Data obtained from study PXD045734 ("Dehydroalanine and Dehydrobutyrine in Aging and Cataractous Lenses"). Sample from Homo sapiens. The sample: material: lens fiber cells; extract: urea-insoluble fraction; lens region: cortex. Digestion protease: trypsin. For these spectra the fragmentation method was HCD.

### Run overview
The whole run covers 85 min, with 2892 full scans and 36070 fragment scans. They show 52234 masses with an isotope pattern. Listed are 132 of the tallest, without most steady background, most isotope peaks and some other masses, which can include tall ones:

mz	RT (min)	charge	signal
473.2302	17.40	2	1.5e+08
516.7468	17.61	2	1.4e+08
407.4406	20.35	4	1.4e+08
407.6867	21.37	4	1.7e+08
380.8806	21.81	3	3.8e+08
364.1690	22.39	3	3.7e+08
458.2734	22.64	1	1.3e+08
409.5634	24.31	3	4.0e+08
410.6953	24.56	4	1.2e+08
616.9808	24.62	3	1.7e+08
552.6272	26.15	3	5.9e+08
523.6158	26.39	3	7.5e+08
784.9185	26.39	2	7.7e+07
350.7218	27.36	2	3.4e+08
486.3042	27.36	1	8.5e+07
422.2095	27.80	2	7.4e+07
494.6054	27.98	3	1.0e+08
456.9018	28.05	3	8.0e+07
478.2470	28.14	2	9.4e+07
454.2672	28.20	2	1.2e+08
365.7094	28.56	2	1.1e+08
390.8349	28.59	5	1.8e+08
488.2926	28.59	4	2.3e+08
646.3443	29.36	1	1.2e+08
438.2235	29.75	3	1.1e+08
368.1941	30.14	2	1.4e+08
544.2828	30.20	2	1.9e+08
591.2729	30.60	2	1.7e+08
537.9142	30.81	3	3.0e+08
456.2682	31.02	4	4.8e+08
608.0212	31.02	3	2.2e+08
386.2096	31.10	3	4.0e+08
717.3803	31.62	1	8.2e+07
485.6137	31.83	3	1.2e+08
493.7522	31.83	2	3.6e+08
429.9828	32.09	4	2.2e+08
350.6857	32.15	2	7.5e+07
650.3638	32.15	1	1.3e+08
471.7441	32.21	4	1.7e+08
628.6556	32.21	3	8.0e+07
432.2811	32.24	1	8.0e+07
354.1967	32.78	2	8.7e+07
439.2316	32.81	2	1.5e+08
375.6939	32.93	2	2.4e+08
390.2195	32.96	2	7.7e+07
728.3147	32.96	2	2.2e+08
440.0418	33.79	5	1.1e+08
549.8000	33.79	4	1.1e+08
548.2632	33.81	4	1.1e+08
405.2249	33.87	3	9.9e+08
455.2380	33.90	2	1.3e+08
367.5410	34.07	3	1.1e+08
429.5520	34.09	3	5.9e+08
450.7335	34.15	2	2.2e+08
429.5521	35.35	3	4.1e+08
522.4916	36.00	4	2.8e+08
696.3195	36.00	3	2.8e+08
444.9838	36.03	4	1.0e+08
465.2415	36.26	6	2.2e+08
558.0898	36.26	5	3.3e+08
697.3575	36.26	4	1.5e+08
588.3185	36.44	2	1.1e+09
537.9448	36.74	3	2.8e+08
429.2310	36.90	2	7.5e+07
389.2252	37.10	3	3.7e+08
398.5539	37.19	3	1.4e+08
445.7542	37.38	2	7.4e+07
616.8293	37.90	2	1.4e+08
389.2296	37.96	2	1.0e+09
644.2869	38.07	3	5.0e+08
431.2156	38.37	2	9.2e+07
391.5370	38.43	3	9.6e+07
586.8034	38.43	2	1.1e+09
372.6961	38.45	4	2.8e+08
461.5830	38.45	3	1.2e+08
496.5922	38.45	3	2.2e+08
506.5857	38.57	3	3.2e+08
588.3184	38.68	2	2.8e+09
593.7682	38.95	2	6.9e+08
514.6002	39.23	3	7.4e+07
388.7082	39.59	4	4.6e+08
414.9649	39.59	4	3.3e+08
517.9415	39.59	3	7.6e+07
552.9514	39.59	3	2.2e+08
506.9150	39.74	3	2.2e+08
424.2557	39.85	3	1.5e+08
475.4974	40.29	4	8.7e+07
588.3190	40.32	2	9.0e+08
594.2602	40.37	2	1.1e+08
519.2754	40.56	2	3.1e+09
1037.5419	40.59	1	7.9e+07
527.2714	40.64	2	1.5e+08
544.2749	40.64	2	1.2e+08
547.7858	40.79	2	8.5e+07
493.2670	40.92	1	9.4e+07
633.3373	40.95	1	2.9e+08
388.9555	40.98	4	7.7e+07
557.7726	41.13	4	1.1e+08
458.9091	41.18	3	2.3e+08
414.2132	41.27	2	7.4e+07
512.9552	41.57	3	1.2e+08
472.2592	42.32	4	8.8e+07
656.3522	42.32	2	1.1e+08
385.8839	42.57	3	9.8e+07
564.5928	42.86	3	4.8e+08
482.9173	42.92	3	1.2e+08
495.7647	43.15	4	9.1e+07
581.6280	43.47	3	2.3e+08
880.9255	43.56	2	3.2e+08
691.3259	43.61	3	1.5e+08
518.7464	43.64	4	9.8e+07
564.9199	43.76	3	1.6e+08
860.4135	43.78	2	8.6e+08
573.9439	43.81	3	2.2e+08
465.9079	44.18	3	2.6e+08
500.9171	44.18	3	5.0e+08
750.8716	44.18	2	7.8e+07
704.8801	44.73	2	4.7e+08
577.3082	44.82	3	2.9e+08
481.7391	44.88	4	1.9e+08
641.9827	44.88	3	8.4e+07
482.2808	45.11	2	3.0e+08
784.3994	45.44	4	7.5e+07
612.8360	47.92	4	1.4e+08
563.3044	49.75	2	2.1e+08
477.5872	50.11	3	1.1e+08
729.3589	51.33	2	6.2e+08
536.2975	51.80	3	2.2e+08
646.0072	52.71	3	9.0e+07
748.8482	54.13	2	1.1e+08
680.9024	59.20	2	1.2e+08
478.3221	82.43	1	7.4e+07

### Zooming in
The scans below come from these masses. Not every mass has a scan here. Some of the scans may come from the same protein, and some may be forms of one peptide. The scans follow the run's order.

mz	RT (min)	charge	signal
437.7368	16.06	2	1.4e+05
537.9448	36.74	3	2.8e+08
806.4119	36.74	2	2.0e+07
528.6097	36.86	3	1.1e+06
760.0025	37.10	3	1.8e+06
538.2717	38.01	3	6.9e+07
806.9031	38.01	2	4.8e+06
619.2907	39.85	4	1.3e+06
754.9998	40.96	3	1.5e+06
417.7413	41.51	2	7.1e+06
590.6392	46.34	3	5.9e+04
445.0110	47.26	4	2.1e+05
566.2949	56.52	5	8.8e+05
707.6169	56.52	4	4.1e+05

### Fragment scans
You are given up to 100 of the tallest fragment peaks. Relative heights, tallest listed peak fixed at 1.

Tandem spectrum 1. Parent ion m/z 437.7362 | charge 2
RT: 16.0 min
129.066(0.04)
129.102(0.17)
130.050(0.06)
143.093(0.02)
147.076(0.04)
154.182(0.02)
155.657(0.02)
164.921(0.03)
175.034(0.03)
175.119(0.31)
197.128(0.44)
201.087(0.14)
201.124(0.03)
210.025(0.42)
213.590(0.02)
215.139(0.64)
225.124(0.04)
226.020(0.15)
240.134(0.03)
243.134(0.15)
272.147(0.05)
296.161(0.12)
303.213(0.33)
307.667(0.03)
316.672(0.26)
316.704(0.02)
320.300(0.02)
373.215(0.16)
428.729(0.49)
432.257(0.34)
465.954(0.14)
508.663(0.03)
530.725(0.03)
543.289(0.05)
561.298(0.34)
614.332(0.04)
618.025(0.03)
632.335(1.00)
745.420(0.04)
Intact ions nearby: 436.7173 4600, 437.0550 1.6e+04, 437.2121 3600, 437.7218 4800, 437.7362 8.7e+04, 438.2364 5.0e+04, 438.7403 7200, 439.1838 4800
Ion assignments:
y1: 175.119
int(AE): 201.087
a2: 215.139
b2-H2O: 225.124
b2: 243.134
y4-H2O++: 272.147
b3-H2O: 296.161
y2: 303.213
y5-H2O++: 307.667
y5++: 316.672
y6++: 373.215
precursor-H2O++: 428.729
y3: 432.257
y4-H2O: 543.289
y4: 561.298
y5-H2O: 614.332
y5: 632.335
y6: 745.420
Best match: ELAEEKR - 99%
From: Ferritin light chain (FTL, P02792)

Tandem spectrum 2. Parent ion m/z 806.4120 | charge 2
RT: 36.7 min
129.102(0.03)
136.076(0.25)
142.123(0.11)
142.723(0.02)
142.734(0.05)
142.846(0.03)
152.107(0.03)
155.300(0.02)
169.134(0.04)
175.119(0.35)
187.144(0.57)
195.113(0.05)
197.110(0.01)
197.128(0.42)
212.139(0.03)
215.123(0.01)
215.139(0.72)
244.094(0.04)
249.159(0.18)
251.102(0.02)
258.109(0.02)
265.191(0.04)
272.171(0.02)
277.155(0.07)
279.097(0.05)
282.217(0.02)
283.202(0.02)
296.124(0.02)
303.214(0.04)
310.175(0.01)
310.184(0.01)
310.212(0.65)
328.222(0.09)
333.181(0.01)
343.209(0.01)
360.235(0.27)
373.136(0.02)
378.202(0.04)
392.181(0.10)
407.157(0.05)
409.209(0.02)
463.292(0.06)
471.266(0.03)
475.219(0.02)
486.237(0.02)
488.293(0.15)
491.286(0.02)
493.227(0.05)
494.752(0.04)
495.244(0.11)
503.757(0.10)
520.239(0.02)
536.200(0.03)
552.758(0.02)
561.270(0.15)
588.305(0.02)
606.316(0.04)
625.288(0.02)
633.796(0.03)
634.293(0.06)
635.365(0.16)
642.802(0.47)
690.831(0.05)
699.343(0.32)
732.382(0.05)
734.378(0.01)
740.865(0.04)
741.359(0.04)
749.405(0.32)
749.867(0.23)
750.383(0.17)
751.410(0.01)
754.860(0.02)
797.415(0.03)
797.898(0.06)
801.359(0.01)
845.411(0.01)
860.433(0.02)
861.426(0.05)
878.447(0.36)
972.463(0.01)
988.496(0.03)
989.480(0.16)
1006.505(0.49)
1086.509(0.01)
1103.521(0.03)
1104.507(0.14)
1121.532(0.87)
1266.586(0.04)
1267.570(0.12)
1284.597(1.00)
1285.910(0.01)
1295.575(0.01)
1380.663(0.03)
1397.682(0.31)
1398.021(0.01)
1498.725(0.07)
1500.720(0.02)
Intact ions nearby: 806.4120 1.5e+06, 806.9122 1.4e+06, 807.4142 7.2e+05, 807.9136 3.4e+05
Ion assignments:
imm Y: 136.076
y1: 175.119
a2: 187.144
b2-H2O: 197.128
b2: 215.139
int(DQ): 244.094
int(IY-CO): 249.159
int(YD-CO): 251.102
int(QE): 258.109
int(IY): 277.155
int(YD): 279.097
y2: 303.214
b3-H2O: 310.212
b3: 328.222
y3-NH3: 343.209
y3: 360.235
int(DQE): 373.136
int(TIY): 378.202
int(IYD): 392.181
int(YDQ): 407.157
a4: 463.292
y4-NH3: 471.266
y4: 488.293
b4: 491.286
int(TIYD): 493.227
y8-H2O++: 494.752
y8-NH3++: 495.244
y8++: 503.757
int(IYDQ): 520.239
int(YDQE): 536.200
y9-NH3++: 552.758
y9++: 561.270
b5-H2O: 588.305
b5: 606.316
y10-H2O++: 633.796
y10-NH3++: 634.293
y5: 635.365
y10++: 642.802
y11-NH3++: 690.831
y11++: 699.343
y6-NH3: 732.382
b6: 734.378
y12-H2O++: 740.865
y12-NH3++: 741.359
y6: 749.405
y12++: 749.867
precursor-NH3++: 797.898
b7-H2O: 845.411
y7-H2O: 860.433
y7-NH3: 861.426
y7: 878.447
y8-H2O: 988.496
y8-NH3: 989.480
y8: 1006.505
y9-H2O: 1103.521
y9-NH3: 1104.507
y9: 1121.532
y10-H2O: 1266.586
y10-NH3: 1267.570
y10: 1284.597
y11-NH3: 1380.663
y11: 1397.682
y12: 1498.725
Best match: ITIYDQENFQGKR - 99%
From: Beta-crystallin A3 (CRYBA1, P05813)

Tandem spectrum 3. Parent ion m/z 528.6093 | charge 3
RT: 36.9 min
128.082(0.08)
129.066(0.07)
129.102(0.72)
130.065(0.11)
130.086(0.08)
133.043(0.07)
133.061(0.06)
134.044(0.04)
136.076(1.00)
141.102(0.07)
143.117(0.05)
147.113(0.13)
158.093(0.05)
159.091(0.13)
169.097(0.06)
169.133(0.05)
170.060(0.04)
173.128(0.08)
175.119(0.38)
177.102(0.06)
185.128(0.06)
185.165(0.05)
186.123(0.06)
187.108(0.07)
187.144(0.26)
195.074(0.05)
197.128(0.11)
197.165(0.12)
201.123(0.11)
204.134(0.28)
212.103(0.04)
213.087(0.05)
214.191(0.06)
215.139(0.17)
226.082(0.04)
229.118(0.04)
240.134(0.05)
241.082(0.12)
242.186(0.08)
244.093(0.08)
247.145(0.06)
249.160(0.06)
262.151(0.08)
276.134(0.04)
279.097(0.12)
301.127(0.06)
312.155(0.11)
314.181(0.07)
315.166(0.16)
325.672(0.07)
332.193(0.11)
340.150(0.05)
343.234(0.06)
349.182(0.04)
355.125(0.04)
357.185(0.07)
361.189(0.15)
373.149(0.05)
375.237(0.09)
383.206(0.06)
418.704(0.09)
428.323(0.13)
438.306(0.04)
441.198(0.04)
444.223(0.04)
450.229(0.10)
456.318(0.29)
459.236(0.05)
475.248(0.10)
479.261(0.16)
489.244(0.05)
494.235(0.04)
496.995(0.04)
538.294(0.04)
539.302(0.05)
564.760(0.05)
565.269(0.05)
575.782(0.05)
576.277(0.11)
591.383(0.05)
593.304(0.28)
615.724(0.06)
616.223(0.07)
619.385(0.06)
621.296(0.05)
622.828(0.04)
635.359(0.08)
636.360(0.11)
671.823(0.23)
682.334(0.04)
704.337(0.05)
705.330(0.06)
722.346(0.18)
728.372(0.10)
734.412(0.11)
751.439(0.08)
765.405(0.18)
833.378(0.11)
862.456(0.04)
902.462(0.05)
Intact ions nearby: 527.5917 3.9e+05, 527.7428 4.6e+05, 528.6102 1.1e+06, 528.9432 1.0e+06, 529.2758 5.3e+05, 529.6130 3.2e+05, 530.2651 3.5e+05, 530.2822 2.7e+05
Ion assignments:
y1-H2O: 129.102
y1-NH3: 130.086
imm Y: 136.076
y1: 147.113
y2-H2O: 186.123
y2-NH3: 187.108
y2: 204.134
a2: 214.191
y4++: 240.134
b2: 242.186
y3-H2O: 314.181
y3-NH3: 315.166
y3: 332.193
b3: 343.234
a4: 428.323
b4-H2O: 438.306
b4: 456.318
y4: 479.261
y5-NH3: 576.277
a5: 591.383
y5: 593.304
b5: 619.385
y10++: 621.296
y11++: 671.823
b11-NH3++: 682.334
y6-H2O: 704.337
y6: 722.346
b6: 734.412
y7-NH3: 833.378
Best match: KITIYDQENFQGK - 99%
From: Beta-crystallin A3 (CRYBA1, P05813)

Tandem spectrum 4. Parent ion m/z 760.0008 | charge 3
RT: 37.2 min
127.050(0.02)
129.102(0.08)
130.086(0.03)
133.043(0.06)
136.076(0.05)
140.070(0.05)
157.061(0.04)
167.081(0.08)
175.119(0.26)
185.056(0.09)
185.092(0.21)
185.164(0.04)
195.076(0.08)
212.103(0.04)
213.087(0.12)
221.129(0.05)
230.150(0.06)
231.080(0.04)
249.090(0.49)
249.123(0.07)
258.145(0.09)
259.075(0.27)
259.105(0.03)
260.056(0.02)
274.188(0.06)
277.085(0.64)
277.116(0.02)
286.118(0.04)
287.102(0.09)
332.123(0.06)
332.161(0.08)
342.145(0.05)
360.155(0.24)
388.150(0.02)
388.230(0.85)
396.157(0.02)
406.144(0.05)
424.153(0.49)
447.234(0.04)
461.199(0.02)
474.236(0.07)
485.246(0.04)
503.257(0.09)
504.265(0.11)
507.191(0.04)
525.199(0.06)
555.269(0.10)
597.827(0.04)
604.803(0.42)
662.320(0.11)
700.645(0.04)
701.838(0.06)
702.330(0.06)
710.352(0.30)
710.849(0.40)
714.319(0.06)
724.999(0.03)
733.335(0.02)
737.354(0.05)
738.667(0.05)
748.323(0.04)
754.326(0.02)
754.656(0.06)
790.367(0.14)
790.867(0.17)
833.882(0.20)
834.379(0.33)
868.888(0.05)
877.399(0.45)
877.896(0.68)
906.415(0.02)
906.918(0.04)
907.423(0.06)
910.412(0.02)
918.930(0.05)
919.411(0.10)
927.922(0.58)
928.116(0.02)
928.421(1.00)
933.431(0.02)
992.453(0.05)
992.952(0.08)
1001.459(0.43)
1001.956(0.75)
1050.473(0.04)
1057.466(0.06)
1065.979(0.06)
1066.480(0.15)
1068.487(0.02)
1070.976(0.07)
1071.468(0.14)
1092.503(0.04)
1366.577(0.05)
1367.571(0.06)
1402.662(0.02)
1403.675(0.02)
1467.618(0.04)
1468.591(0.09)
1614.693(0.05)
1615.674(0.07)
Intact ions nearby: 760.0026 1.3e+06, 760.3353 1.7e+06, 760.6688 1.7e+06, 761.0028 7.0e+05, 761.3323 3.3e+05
Ion assignments:
imm C(cam): 133.043
y1: 175.119
int(PN): 212.103
b2-CH4SO: 213.087
int(FT-CO): 221.129
a2: 249.090
int(FT): 249.123
b2-H2O: 259.075
y2: 274.188
b2: 277.085
int(EF): 277.116
b3-CH4SO: 360.155
y3: 388.230
a3: 396.157
b3-H2O: 406.144
b3: 424.153
y7++: 447.234
b4-CH4SO: 461.199
y4-H2O: 485.246
y4: 503.257
b4-H2O: 507.191
b4: 525.199
y9++: 555.269
y10++: 604.803
y12-NH3++: 701.838
y12++: 710.352
y12++ isotope: 710.849
y6: 737.354
precursor-CH4SO+++: 738.667
precursor-NH3+++: 754.326
y13++: 790.367
y13++ isotope: 790.867
y14++: 833.882
y14++ isotope: 834.379
y15-NH3++: 868.888
y15++: 877.399
y15++ isotope: 877.896
y16-NH3++: 919.411
y16++: 927.922
y16++ isotope: 928.421
y17-H2O++: 992.453
y17-NH3++: 992.952
y17++: 1001.459
y17++ isotope: 1001.956
y18-NH3++: 1057.466
y18++: 1065.979
y9-NH3: 1092.503
y12-NH3: 1402.662
y12-NH3 isotope: 1403.675
Best match: M(ox)EFTSSC(cam)PNVSERSFDNVR - 99%
From: Beta-crystallin A3 (CRYBA1, P05813)

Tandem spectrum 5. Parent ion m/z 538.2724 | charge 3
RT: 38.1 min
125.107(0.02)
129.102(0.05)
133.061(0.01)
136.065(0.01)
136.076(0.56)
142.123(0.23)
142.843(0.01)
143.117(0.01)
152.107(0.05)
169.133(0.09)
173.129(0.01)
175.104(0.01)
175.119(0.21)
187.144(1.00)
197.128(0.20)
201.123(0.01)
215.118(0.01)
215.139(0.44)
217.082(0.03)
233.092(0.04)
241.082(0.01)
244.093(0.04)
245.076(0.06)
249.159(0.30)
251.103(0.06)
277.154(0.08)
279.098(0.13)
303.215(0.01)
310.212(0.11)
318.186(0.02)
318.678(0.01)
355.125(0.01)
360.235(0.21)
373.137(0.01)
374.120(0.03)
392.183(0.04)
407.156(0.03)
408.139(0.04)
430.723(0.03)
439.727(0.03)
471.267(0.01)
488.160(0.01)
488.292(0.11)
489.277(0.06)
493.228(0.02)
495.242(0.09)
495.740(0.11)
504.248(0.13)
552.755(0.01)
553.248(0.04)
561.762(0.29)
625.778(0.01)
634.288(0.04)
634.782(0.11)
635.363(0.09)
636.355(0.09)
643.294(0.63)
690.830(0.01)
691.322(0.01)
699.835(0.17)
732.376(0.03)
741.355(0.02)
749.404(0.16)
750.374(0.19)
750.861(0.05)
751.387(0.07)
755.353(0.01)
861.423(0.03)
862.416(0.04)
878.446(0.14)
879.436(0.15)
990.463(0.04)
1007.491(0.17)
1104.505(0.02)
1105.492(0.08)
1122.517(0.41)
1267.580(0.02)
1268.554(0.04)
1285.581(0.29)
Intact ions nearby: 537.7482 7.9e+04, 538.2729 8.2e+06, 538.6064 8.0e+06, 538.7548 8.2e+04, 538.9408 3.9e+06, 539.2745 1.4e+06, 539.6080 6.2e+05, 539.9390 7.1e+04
Relative to scan 2, this peptide measures about 0.99 Da heavier. Recurring here: that scan's b2, y1, y2, y3, y4, y5, y6 and y7. Shifted by that mass, divided by the ion's charge: scan 2's y8 to 1007.491, y8++ to 504.248, y9 to 1122.517, y9++ to 561.762, y10 to 1285.581.
Ion assignments:
imm Y: 136.076
y1: 175.119
a2: 187.144
b2-H2O: 197.128
b2: 215.139
int(DQ(deam)-CO): 217.082
int(EN): 244.093
int(DQ(deam)): 245.076
int(IY-CO): 249.159
int(YD-CO): 251.103
int(IY): 277.154
int(YD): 279.098
y2: 303.215
b3-H2O: 310.212
y5++: 318.186
int(Q(deam)EN-H2O): 355.125
y3: 360.235
int(Q(deam)EN): 373.137
int(DQ(deam)E): 374.120
int(IYD): 392.183
int(YDQ(deam)): 408.139
y7-H2O++: 430.723
y7++: 439.727
y4-NH3: 471.267
int(DQ(deam)EN): 488.160
y4: 488.292
int(TIYD): 493.228
y8-H2O++: 495.242
y8-NH3++: 495.740
y8++: 504.248
y9-H2O++: 552.755
y9-NH3++: 553.248
y9++: 561.762
y10-H2O++: 634.288
y10-NH3++: 634.782
y5: 635.363
y10++: 643.294
y11-H2O++: 690.830
y11-NH3++: 691.322
y11++: 699.835
y6-NH3: 732.376
y12-H2O++: 741.355
y6: 749.404
y7-NH3: 861.423
y7: 878.446
y8-NH3: 990.463
y8: 1007.491
y9-H2O: 1104.505
y9-NH3: 1105.492
y9: 1122.517
y10-H2O: 1267.580
y10-NH3: 1268.554
y10: 1285.581
Best match: ITIYDQ(deam)ENFQGKR - 98%
From: Beta-crystallin A3 (CRYBA1, P05813)

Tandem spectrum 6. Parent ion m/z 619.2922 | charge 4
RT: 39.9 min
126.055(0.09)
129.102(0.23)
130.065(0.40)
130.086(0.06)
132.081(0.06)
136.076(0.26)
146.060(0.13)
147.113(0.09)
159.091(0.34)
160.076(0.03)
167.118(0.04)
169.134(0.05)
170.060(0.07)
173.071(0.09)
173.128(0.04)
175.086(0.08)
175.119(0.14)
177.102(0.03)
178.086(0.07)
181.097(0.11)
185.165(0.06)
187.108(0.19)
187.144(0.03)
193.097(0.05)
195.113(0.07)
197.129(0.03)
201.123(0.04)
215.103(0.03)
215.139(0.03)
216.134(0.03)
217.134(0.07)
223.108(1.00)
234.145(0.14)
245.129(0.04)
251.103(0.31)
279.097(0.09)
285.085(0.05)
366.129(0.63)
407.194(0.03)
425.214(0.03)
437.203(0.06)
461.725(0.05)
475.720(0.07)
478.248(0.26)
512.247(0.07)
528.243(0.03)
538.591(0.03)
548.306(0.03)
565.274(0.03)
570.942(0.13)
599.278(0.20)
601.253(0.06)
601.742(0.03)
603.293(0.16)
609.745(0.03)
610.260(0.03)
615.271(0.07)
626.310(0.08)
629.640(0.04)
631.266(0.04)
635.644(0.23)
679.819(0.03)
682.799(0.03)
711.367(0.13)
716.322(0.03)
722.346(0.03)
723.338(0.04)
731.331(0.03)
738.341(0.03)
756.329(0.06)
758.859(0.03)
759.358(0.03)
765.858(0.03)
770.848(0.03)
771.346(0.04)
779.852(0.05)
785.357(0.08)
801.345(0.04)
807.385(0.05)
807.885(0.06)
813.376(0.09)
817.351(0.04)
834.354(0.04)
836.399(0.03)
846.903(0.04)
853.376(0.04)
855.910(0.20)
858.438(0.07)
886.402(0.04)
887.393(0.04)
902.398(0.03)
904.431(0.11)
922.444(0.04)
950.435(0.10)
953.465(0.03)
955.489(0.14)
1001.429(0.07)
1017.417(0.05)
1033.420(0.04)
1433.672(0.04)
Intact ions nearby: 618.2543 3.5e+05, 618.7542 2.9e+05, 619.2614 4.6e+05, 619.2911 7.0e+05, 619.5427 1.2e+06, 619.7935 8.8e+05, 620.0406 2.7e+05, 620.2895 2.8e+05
Ion assignments: none made
Best match: no reliable match

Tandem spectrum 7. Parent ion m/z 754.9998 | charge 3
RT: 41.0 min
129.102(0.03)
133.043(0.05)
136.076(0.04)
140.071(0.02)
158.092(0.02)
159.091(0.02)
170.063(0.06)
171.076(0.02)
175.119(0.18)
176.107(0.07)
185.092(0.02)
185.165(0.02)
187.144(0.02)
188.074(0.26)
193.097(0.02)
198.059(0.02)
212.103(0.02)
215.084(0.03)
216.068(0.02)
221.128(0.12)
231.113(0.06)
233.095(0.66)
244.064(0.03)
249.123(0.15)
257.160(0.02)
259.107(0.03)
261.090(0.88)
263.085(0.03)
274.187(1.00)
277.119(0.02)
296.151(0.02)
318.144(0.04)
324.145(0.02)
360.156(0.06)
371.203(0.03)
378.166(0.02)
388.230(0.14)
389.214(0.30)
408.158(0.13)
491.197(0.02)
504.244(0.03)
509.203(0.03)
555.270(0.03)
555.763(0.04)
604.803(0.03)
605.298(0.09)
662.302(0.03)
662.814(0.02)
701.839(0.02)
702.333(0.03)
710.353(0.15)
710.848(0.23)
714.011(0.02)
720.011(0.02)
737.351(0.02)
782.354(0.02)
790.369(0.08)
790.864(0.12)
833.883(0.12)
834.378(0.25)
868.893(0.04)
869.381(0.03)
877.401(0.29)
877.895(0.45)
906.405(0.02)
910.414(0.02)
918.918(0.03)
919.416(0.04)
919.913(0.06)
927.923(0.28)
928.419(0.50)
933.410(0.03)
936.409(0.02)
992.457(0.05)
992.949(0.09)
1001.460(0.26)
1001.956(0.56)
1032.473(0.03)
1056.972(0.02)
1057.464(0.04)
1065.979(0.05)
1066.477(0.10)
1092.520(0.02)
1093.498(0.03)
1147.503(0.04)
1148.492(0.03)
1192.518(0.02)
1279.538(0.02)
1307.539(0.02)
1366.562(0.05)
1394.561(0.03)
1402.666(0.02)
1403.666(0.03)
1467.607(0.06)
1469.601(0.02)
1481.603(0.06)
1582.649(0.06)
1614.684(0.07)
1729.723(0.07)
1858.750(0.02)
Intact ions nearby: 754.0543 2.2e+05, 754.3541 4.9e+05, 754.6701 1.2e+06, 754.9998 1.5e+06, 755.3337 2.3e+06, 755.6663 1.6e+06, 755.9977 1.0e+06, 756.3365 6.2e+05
Ion assignments:
imm C(cam): 133.043
y1-NH3: 158.092
y1: 175.119
int(PN): 212.103
int(FT-CO): 221.128
int(FT-H2O): 231.113
a2: 233.095
int(FT): 249.123
y2-NH3: 257.160
int(EF-H2O): 259.107
b2: 261.090
y2: 274.187
int(EF): 277.119
int(EFT-H2O): 360.156
y3-H2O: 371.203
int(EFT): 378.166
y3: 389.214
b3: 408.158
b4-H2O: 491.197
y4: 504.244
b4: 509.203
y9++: 555.763
y10++: 605.298
y12-H2O++: 701.839
y12-NH3++: 702.333
y12++: 710.848
y13-NH3++: 782.354
y13++: 790.864
y14++: 834.378
y15-H2O++: 868.893
y15-NH3++: 869.381
y15++: 877.895
y16-H2O++: 919.416
y16-NH3++: 919.913
y16++: 928.419
y17-H2O++: 992.949
y17++: 1001.956
y18-H2O++: 1057.464
y18++: 1066.477
y9-H2O: 1092.520
y9-NH3: 1093.498
y12-H2O: 1402.666
y12-NH3: 1403.666
Best match: MEFTSSC(cam)PNVSERSFDN(deam)VR - 98%
From: Beta-crystallin A3 (CRYBA1, P05813)

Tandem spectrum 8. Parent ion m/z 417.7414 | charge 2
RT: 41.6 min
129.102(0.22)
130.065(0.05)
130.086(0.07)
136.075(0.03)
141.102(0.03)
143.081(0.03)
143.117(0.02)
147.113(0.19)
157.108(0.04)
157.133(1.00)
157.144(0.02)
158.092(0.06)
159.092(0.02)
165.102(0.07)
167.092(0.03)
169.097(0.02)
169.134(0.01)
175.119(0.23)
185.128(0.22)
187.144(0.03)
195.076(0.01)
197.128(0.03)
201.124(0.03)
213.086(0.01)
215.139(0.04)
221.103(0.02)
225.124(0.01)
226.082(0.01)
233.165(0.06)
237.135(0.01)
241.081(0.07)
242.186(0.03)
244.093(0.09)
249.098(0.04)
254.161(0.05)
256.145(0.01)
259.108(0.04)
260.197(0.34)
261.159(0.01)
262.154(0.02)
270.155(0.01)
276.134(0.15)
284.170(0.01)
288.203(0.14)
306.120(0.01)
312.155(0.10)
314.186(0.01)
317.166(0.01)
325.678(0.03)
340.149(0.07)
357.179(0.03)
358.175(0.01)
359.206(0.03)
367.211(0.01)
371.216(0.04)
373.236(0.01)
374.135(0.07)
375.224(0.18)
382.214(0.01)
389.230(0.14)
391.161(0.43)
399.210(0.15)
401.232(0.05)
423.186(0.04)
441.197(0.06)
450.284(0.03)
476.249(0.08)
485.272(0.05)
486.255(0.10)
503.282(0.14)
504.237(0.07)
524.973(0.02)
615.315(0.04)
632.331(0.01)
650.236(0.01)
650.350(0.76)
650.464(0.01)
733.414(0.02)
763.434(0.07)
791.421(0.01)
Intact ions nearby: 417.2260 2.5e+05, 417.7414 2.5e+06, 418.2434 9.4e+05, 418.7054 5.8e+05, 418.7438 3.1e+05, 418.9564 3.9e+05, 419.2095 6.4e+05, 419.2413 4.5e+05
Ion assignments:
y1-H2O: 129.102
y1-NH3: 130.086
y1: 147.113
a2: 157.133
b2: 185.128
int(LF-CO): 233.165
y2-H2O: 242.186
int(QD): 244.093
y2: 260.197
int(LF): 261.159
int(FQ): 276.134
b3-H2O: 314.186
y5-NH3++: 317.166
y5++: 325.678
int(QDI): 357.179
y3: 375.224
int(FQD): 391.161
y4-H2O: 485.272
y4-NH3: 486.255
y4: 503.282
y5: 650.350
y6: 763.434
Best match: ALFQDIK - 99%
From: Ferritin light chain (FTL, P02792)

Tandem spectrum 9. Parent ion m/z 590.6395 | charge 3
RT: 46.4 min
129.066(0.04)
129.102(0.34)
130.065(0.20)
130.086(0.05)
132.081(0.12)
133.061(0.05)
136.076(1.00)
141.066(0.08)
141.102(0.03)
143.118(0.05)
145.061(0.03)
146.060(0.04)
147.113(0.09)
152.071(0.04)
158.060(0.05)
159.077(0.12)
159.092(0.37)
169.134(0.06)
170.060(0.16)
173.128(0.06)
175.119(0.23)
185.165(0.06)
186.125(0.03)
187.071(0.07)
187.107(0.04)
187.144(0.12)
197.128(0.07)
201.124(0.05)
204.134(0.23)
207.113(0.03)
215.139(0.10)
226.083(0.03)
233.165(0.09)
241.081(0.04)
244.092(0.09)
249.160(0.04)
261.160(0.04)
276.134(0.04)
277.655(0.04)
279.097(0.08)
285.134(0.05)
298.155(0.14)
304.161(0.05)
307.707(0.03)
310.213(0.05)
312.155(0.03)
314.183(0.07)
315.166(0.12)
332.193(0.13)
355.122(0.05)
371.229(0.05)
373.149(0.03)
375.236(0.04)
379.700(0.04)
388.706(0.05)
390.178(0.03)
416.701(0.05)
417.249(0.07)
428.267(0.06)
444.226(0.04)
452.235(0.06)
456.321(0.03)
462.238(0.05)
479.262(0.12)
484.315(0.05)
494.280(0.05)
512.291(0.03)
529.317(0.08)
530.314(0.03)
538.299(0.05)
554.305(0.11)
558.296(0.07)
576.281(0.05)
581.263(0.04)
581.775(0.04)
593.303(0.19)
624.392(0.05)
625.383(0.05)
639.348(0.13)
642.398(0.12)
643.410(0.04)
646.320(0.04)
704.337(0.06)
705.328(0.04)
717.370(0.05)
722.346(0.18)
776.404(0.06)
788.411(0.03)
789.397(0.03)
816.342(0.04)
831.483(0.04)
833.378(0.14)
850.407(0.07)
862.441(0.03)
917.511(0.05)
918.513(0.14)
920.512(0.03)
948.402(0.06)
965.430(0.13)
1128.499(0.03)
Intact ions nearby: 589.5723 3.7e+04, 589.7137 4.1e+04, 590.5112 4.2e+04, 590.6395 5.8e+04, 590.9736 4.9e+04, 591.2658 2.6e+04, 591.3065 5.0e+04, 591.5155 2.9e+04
Compared with scan 3, this peptide measures about 186.09 Da heavier. The peaks in common include that scan's y1, y2, y3, y4, y5 and y6. Shifted by that mass: scan 3's b2 to 428.267 (b3 here), b3 to 529.317 (b4 here), b4 to 642.398 (b5 here).
Ion assignments:
y1-H2O: 129.102
y1-NH3: 130.086
imm Y: 136.076
y1: 147.113
imm W: 159.092
y2-H2O: 186.125
y2-NH3: 187.107
int(IT-CO): 187.144
int(IT-H2O): 197.128
y2: 204.134
int(IT): 215.139
int(DQ): 244.092
int(FQ): 276.134
int(YD): 279.097
b2-NH3: 298.155
y3-H2O: 314.183
y3-NH3: 315.166
y3: 332.193
int(NFQ): 390.178
y7-H2O++: 416.701
b3: 428.267
b7-NH3++: 452.235
int(KITI): 456.321
y4-NH3: 462.238
y4: 479.262
b4-NH3: 512.291
b4: 529.317
y5-NH3: 576.281
y5: 593.303
b5-H2O: 624.392
b5: 642.398
b10++: 646.320
y6-H2O: 704.337
y6-NH3: 705.328
y6: 722.346
y7-NH3: 833.378
y7: 850.407
y8-NH3: 948.402
y8: 965.430
y9: 1128.499
Best match: WKITIYDQENFQGK - 99%
From: Beta-crystallin A3 (CRYBA1, P05813)

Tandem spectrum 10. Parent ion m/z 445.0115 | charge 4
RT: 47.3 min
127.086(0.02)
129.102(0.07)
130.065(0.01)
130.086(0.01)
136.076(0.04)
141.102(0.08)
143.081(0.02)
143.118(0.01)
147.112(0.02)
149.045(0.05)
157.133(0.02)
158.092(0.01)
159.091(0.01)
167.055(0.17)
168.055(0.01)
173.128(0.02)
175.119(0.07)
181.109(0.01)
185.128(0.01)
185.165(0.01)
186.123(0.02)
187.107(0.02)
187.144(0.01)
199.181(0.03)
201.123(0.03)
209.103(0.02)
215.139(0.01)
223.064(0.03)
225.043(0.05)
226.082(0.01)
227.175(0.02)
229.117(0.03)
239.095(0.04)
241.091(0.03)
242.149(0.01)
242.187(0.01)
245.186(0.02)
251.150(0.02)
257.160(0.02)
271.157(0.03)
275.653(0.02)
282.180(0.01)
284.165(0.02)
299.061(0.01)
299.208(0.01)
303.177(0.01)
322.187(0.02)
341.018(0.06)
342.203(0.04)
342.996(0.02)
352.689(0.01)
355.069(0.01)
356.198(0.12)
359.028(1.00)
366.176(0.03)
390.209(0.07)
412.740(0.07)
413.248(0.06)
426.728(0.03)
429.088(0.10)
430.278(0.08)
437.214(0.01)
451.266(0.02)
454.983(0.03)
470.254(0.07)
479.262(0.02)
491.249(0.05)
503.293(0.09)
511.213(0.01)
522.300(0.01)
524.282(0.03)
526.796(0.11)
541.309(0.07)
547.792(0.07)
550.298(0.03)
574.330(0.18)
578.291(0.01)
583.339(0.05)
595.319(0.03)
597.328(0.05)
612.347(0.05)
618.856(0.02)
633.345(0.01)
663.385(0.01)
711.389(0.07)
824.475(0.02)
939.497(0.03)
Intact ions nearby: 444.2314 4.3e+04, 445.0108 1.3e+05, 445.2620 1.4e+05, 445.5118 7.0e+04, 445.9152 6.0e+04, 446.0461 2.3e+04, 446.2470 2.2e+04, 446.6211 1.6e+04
Ion assignments:
b2-H2O++: 141.102
y1-NH3: 158.092
y1: 175.119
b1: 186.123
int(ALG): 242.149
b4++: 271.157
b2-NH3: 282.180
b2: 299.208
int(LHA): 322.187
int(LLD): 342.203
y7++: 356.198
int(DLH): 366.176
y4: 390.209
y8++: 412.740
b3: 413.248
int(DLHA): 437.214
y9++: 470.254
int(LDLH): 479.262
y5: 503.293
b4-NH3: 524.282
y10++: 526.796
b4: 541.309
y6: 574.330
y11++: 583.339
b5-NH3: 595.319
b5: 612.347
y12++: 618.856
y7: 711.389
y8: 824.475
y9: 939.497
Best match: (cam)-KLNQALLDLHALGSAR - 75%; alternatively K(cam)LNQALLDLHALGSAR - 15%
The fragments leave the site open.
From: Ferritin light chain (FTL, P02792)

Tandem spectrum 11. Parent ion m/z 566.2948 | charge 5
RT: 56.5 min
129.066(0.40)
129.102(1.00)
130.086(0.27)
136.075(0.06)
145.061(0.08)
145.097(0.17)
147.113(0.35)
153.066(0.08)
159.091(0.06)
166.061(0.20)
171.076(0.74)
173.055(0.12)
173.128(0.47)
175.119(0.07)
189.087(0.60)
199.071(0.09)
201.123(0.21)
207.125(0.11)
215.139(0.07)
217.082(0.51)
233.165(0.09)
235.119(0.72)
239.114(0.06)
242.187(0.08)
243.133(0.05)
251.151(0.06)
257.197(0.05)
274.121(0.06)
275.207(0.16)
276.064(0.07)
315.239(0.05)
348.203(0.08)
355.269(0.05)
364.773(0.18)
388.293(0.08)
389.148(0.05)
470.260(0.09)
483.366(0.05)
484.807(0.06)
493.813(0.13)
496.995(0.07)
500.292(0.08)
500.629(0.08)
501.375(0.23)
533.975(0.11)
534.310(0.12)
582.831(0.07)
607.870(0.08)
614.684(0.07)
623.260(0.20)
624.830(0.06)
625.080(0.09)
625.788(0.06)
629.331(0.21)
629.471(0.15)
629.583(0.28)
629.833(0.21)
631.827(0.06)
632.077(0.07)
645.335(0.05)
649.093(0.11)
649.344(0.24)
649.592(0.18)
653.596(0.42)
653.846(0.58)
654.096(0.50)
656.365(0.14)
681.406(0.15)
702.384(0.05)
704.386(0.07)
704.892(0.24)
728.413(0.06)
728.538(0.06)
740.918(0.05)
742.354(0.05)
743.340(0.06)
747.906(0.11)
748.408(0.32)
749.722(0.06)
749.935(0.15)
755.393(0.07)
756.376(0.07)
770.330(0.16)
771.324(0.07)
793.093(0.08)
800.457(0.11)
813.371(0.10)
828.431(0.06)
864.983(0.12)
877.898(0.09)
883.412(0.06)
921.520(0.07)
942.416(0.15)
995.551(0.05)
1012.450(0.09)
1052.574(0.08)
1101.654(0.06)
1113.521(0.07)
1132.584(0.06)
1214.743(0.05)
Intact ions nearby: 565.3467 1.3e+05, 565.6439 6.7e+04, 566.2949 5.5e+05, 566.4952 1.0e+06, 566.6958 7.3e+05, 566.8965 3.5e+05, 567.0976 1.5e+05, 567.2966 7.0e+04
Ion assignments:
y1-H2O: 129.102
y1-NH3: 130.086
y1: 147.113
a2: 189.087
b2-H2O: 199.071
b2: 217.082
y2-H2O: 257.197
y2: 275.207
y5++: 315.239
int(PHL): 348.203
int(KLI): 355.269
y6++: 364.773
y3: 388.293
int(LC(cam)D): 389.148
y4-H2O: 483.366
y8-H2O++: 484.807
y8++: 493.813
y12+++: 500.292
y12+++ isotope: 500.629
y4: 501.375
y13+++: 533.975
y13+++ isotope: 534.310
y10++: 607.870
y15+++: 614.684
int(PHLC(cam)D): 623.260
y5: 629.471
y11++: 681.406
y6: 728.538
y12++: 749.935
y18+++: 755.393
int(PHLC(cam)DF): 770.330
y19+++: 793.093
y13++: 800.457
y14++: 864.983
y15++: 921.520
y17++: 1052.574
y9: 1101.654
y18++: 1132.584
y10: 1214.743
Best match: TDPHLC(cam)DFLETHFLDEEVKLIKK - 99%
From: Ferritin light chain (FTL, P02792)

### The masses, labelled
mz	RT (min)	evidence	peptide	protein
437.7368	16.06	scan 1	ELAEEKR	FTL
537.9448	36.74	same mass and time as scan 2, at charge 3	ITIYDQENFQGKR	CRYBA1
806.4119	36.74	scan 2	ITIYDQENFQGKR	CRYBA1
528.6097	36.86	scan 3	KITIYDQENFQGK	CRYBA1
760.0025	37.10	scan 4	M(ox)EFTSSC(cam)PNVSERSFDNVR	CRYBA1
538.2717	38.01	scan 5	ITIYDQ(deam)ENFQGKR	CRYBA1
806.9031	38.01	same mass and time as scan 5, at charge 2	ITIYDQ(deam)ENFQGKR	CRYBA1
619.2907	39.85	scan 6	unknown	-
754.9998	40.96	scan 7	MEFTSSC(cam)PNVSERSFDN(deam)VR	CRYBA1
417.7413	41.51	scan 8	ALFQDIK	FTL
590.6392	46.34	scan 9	WKITIYDQENFQGK	CRYBA1
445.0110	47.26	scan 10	(cam)-KLNQALLDLHALGSAR (site uncertain)	FTL
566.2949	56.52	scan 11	TDPHLC(cam)DFLETHFLDEEVKLIKK	FTL
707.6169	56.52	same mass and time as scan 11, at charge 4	TDPHLC(cam)DFLETHFLDEEVKLIKK	FTL

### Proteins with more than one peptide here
- Scans 1, 8, 10 and 11: 4 peptides of Ferritin light chain (FTL, P02792). These scans cover residues 54-60, 77-83 and 106-144 of its 175 residues.
- Scans 2, 3, 4, 5, 7 and 9: 4 peptides of Beta-crystallin A3 (CRYBA1, P05813). These scans cover residues 31-64 of its 215 residues.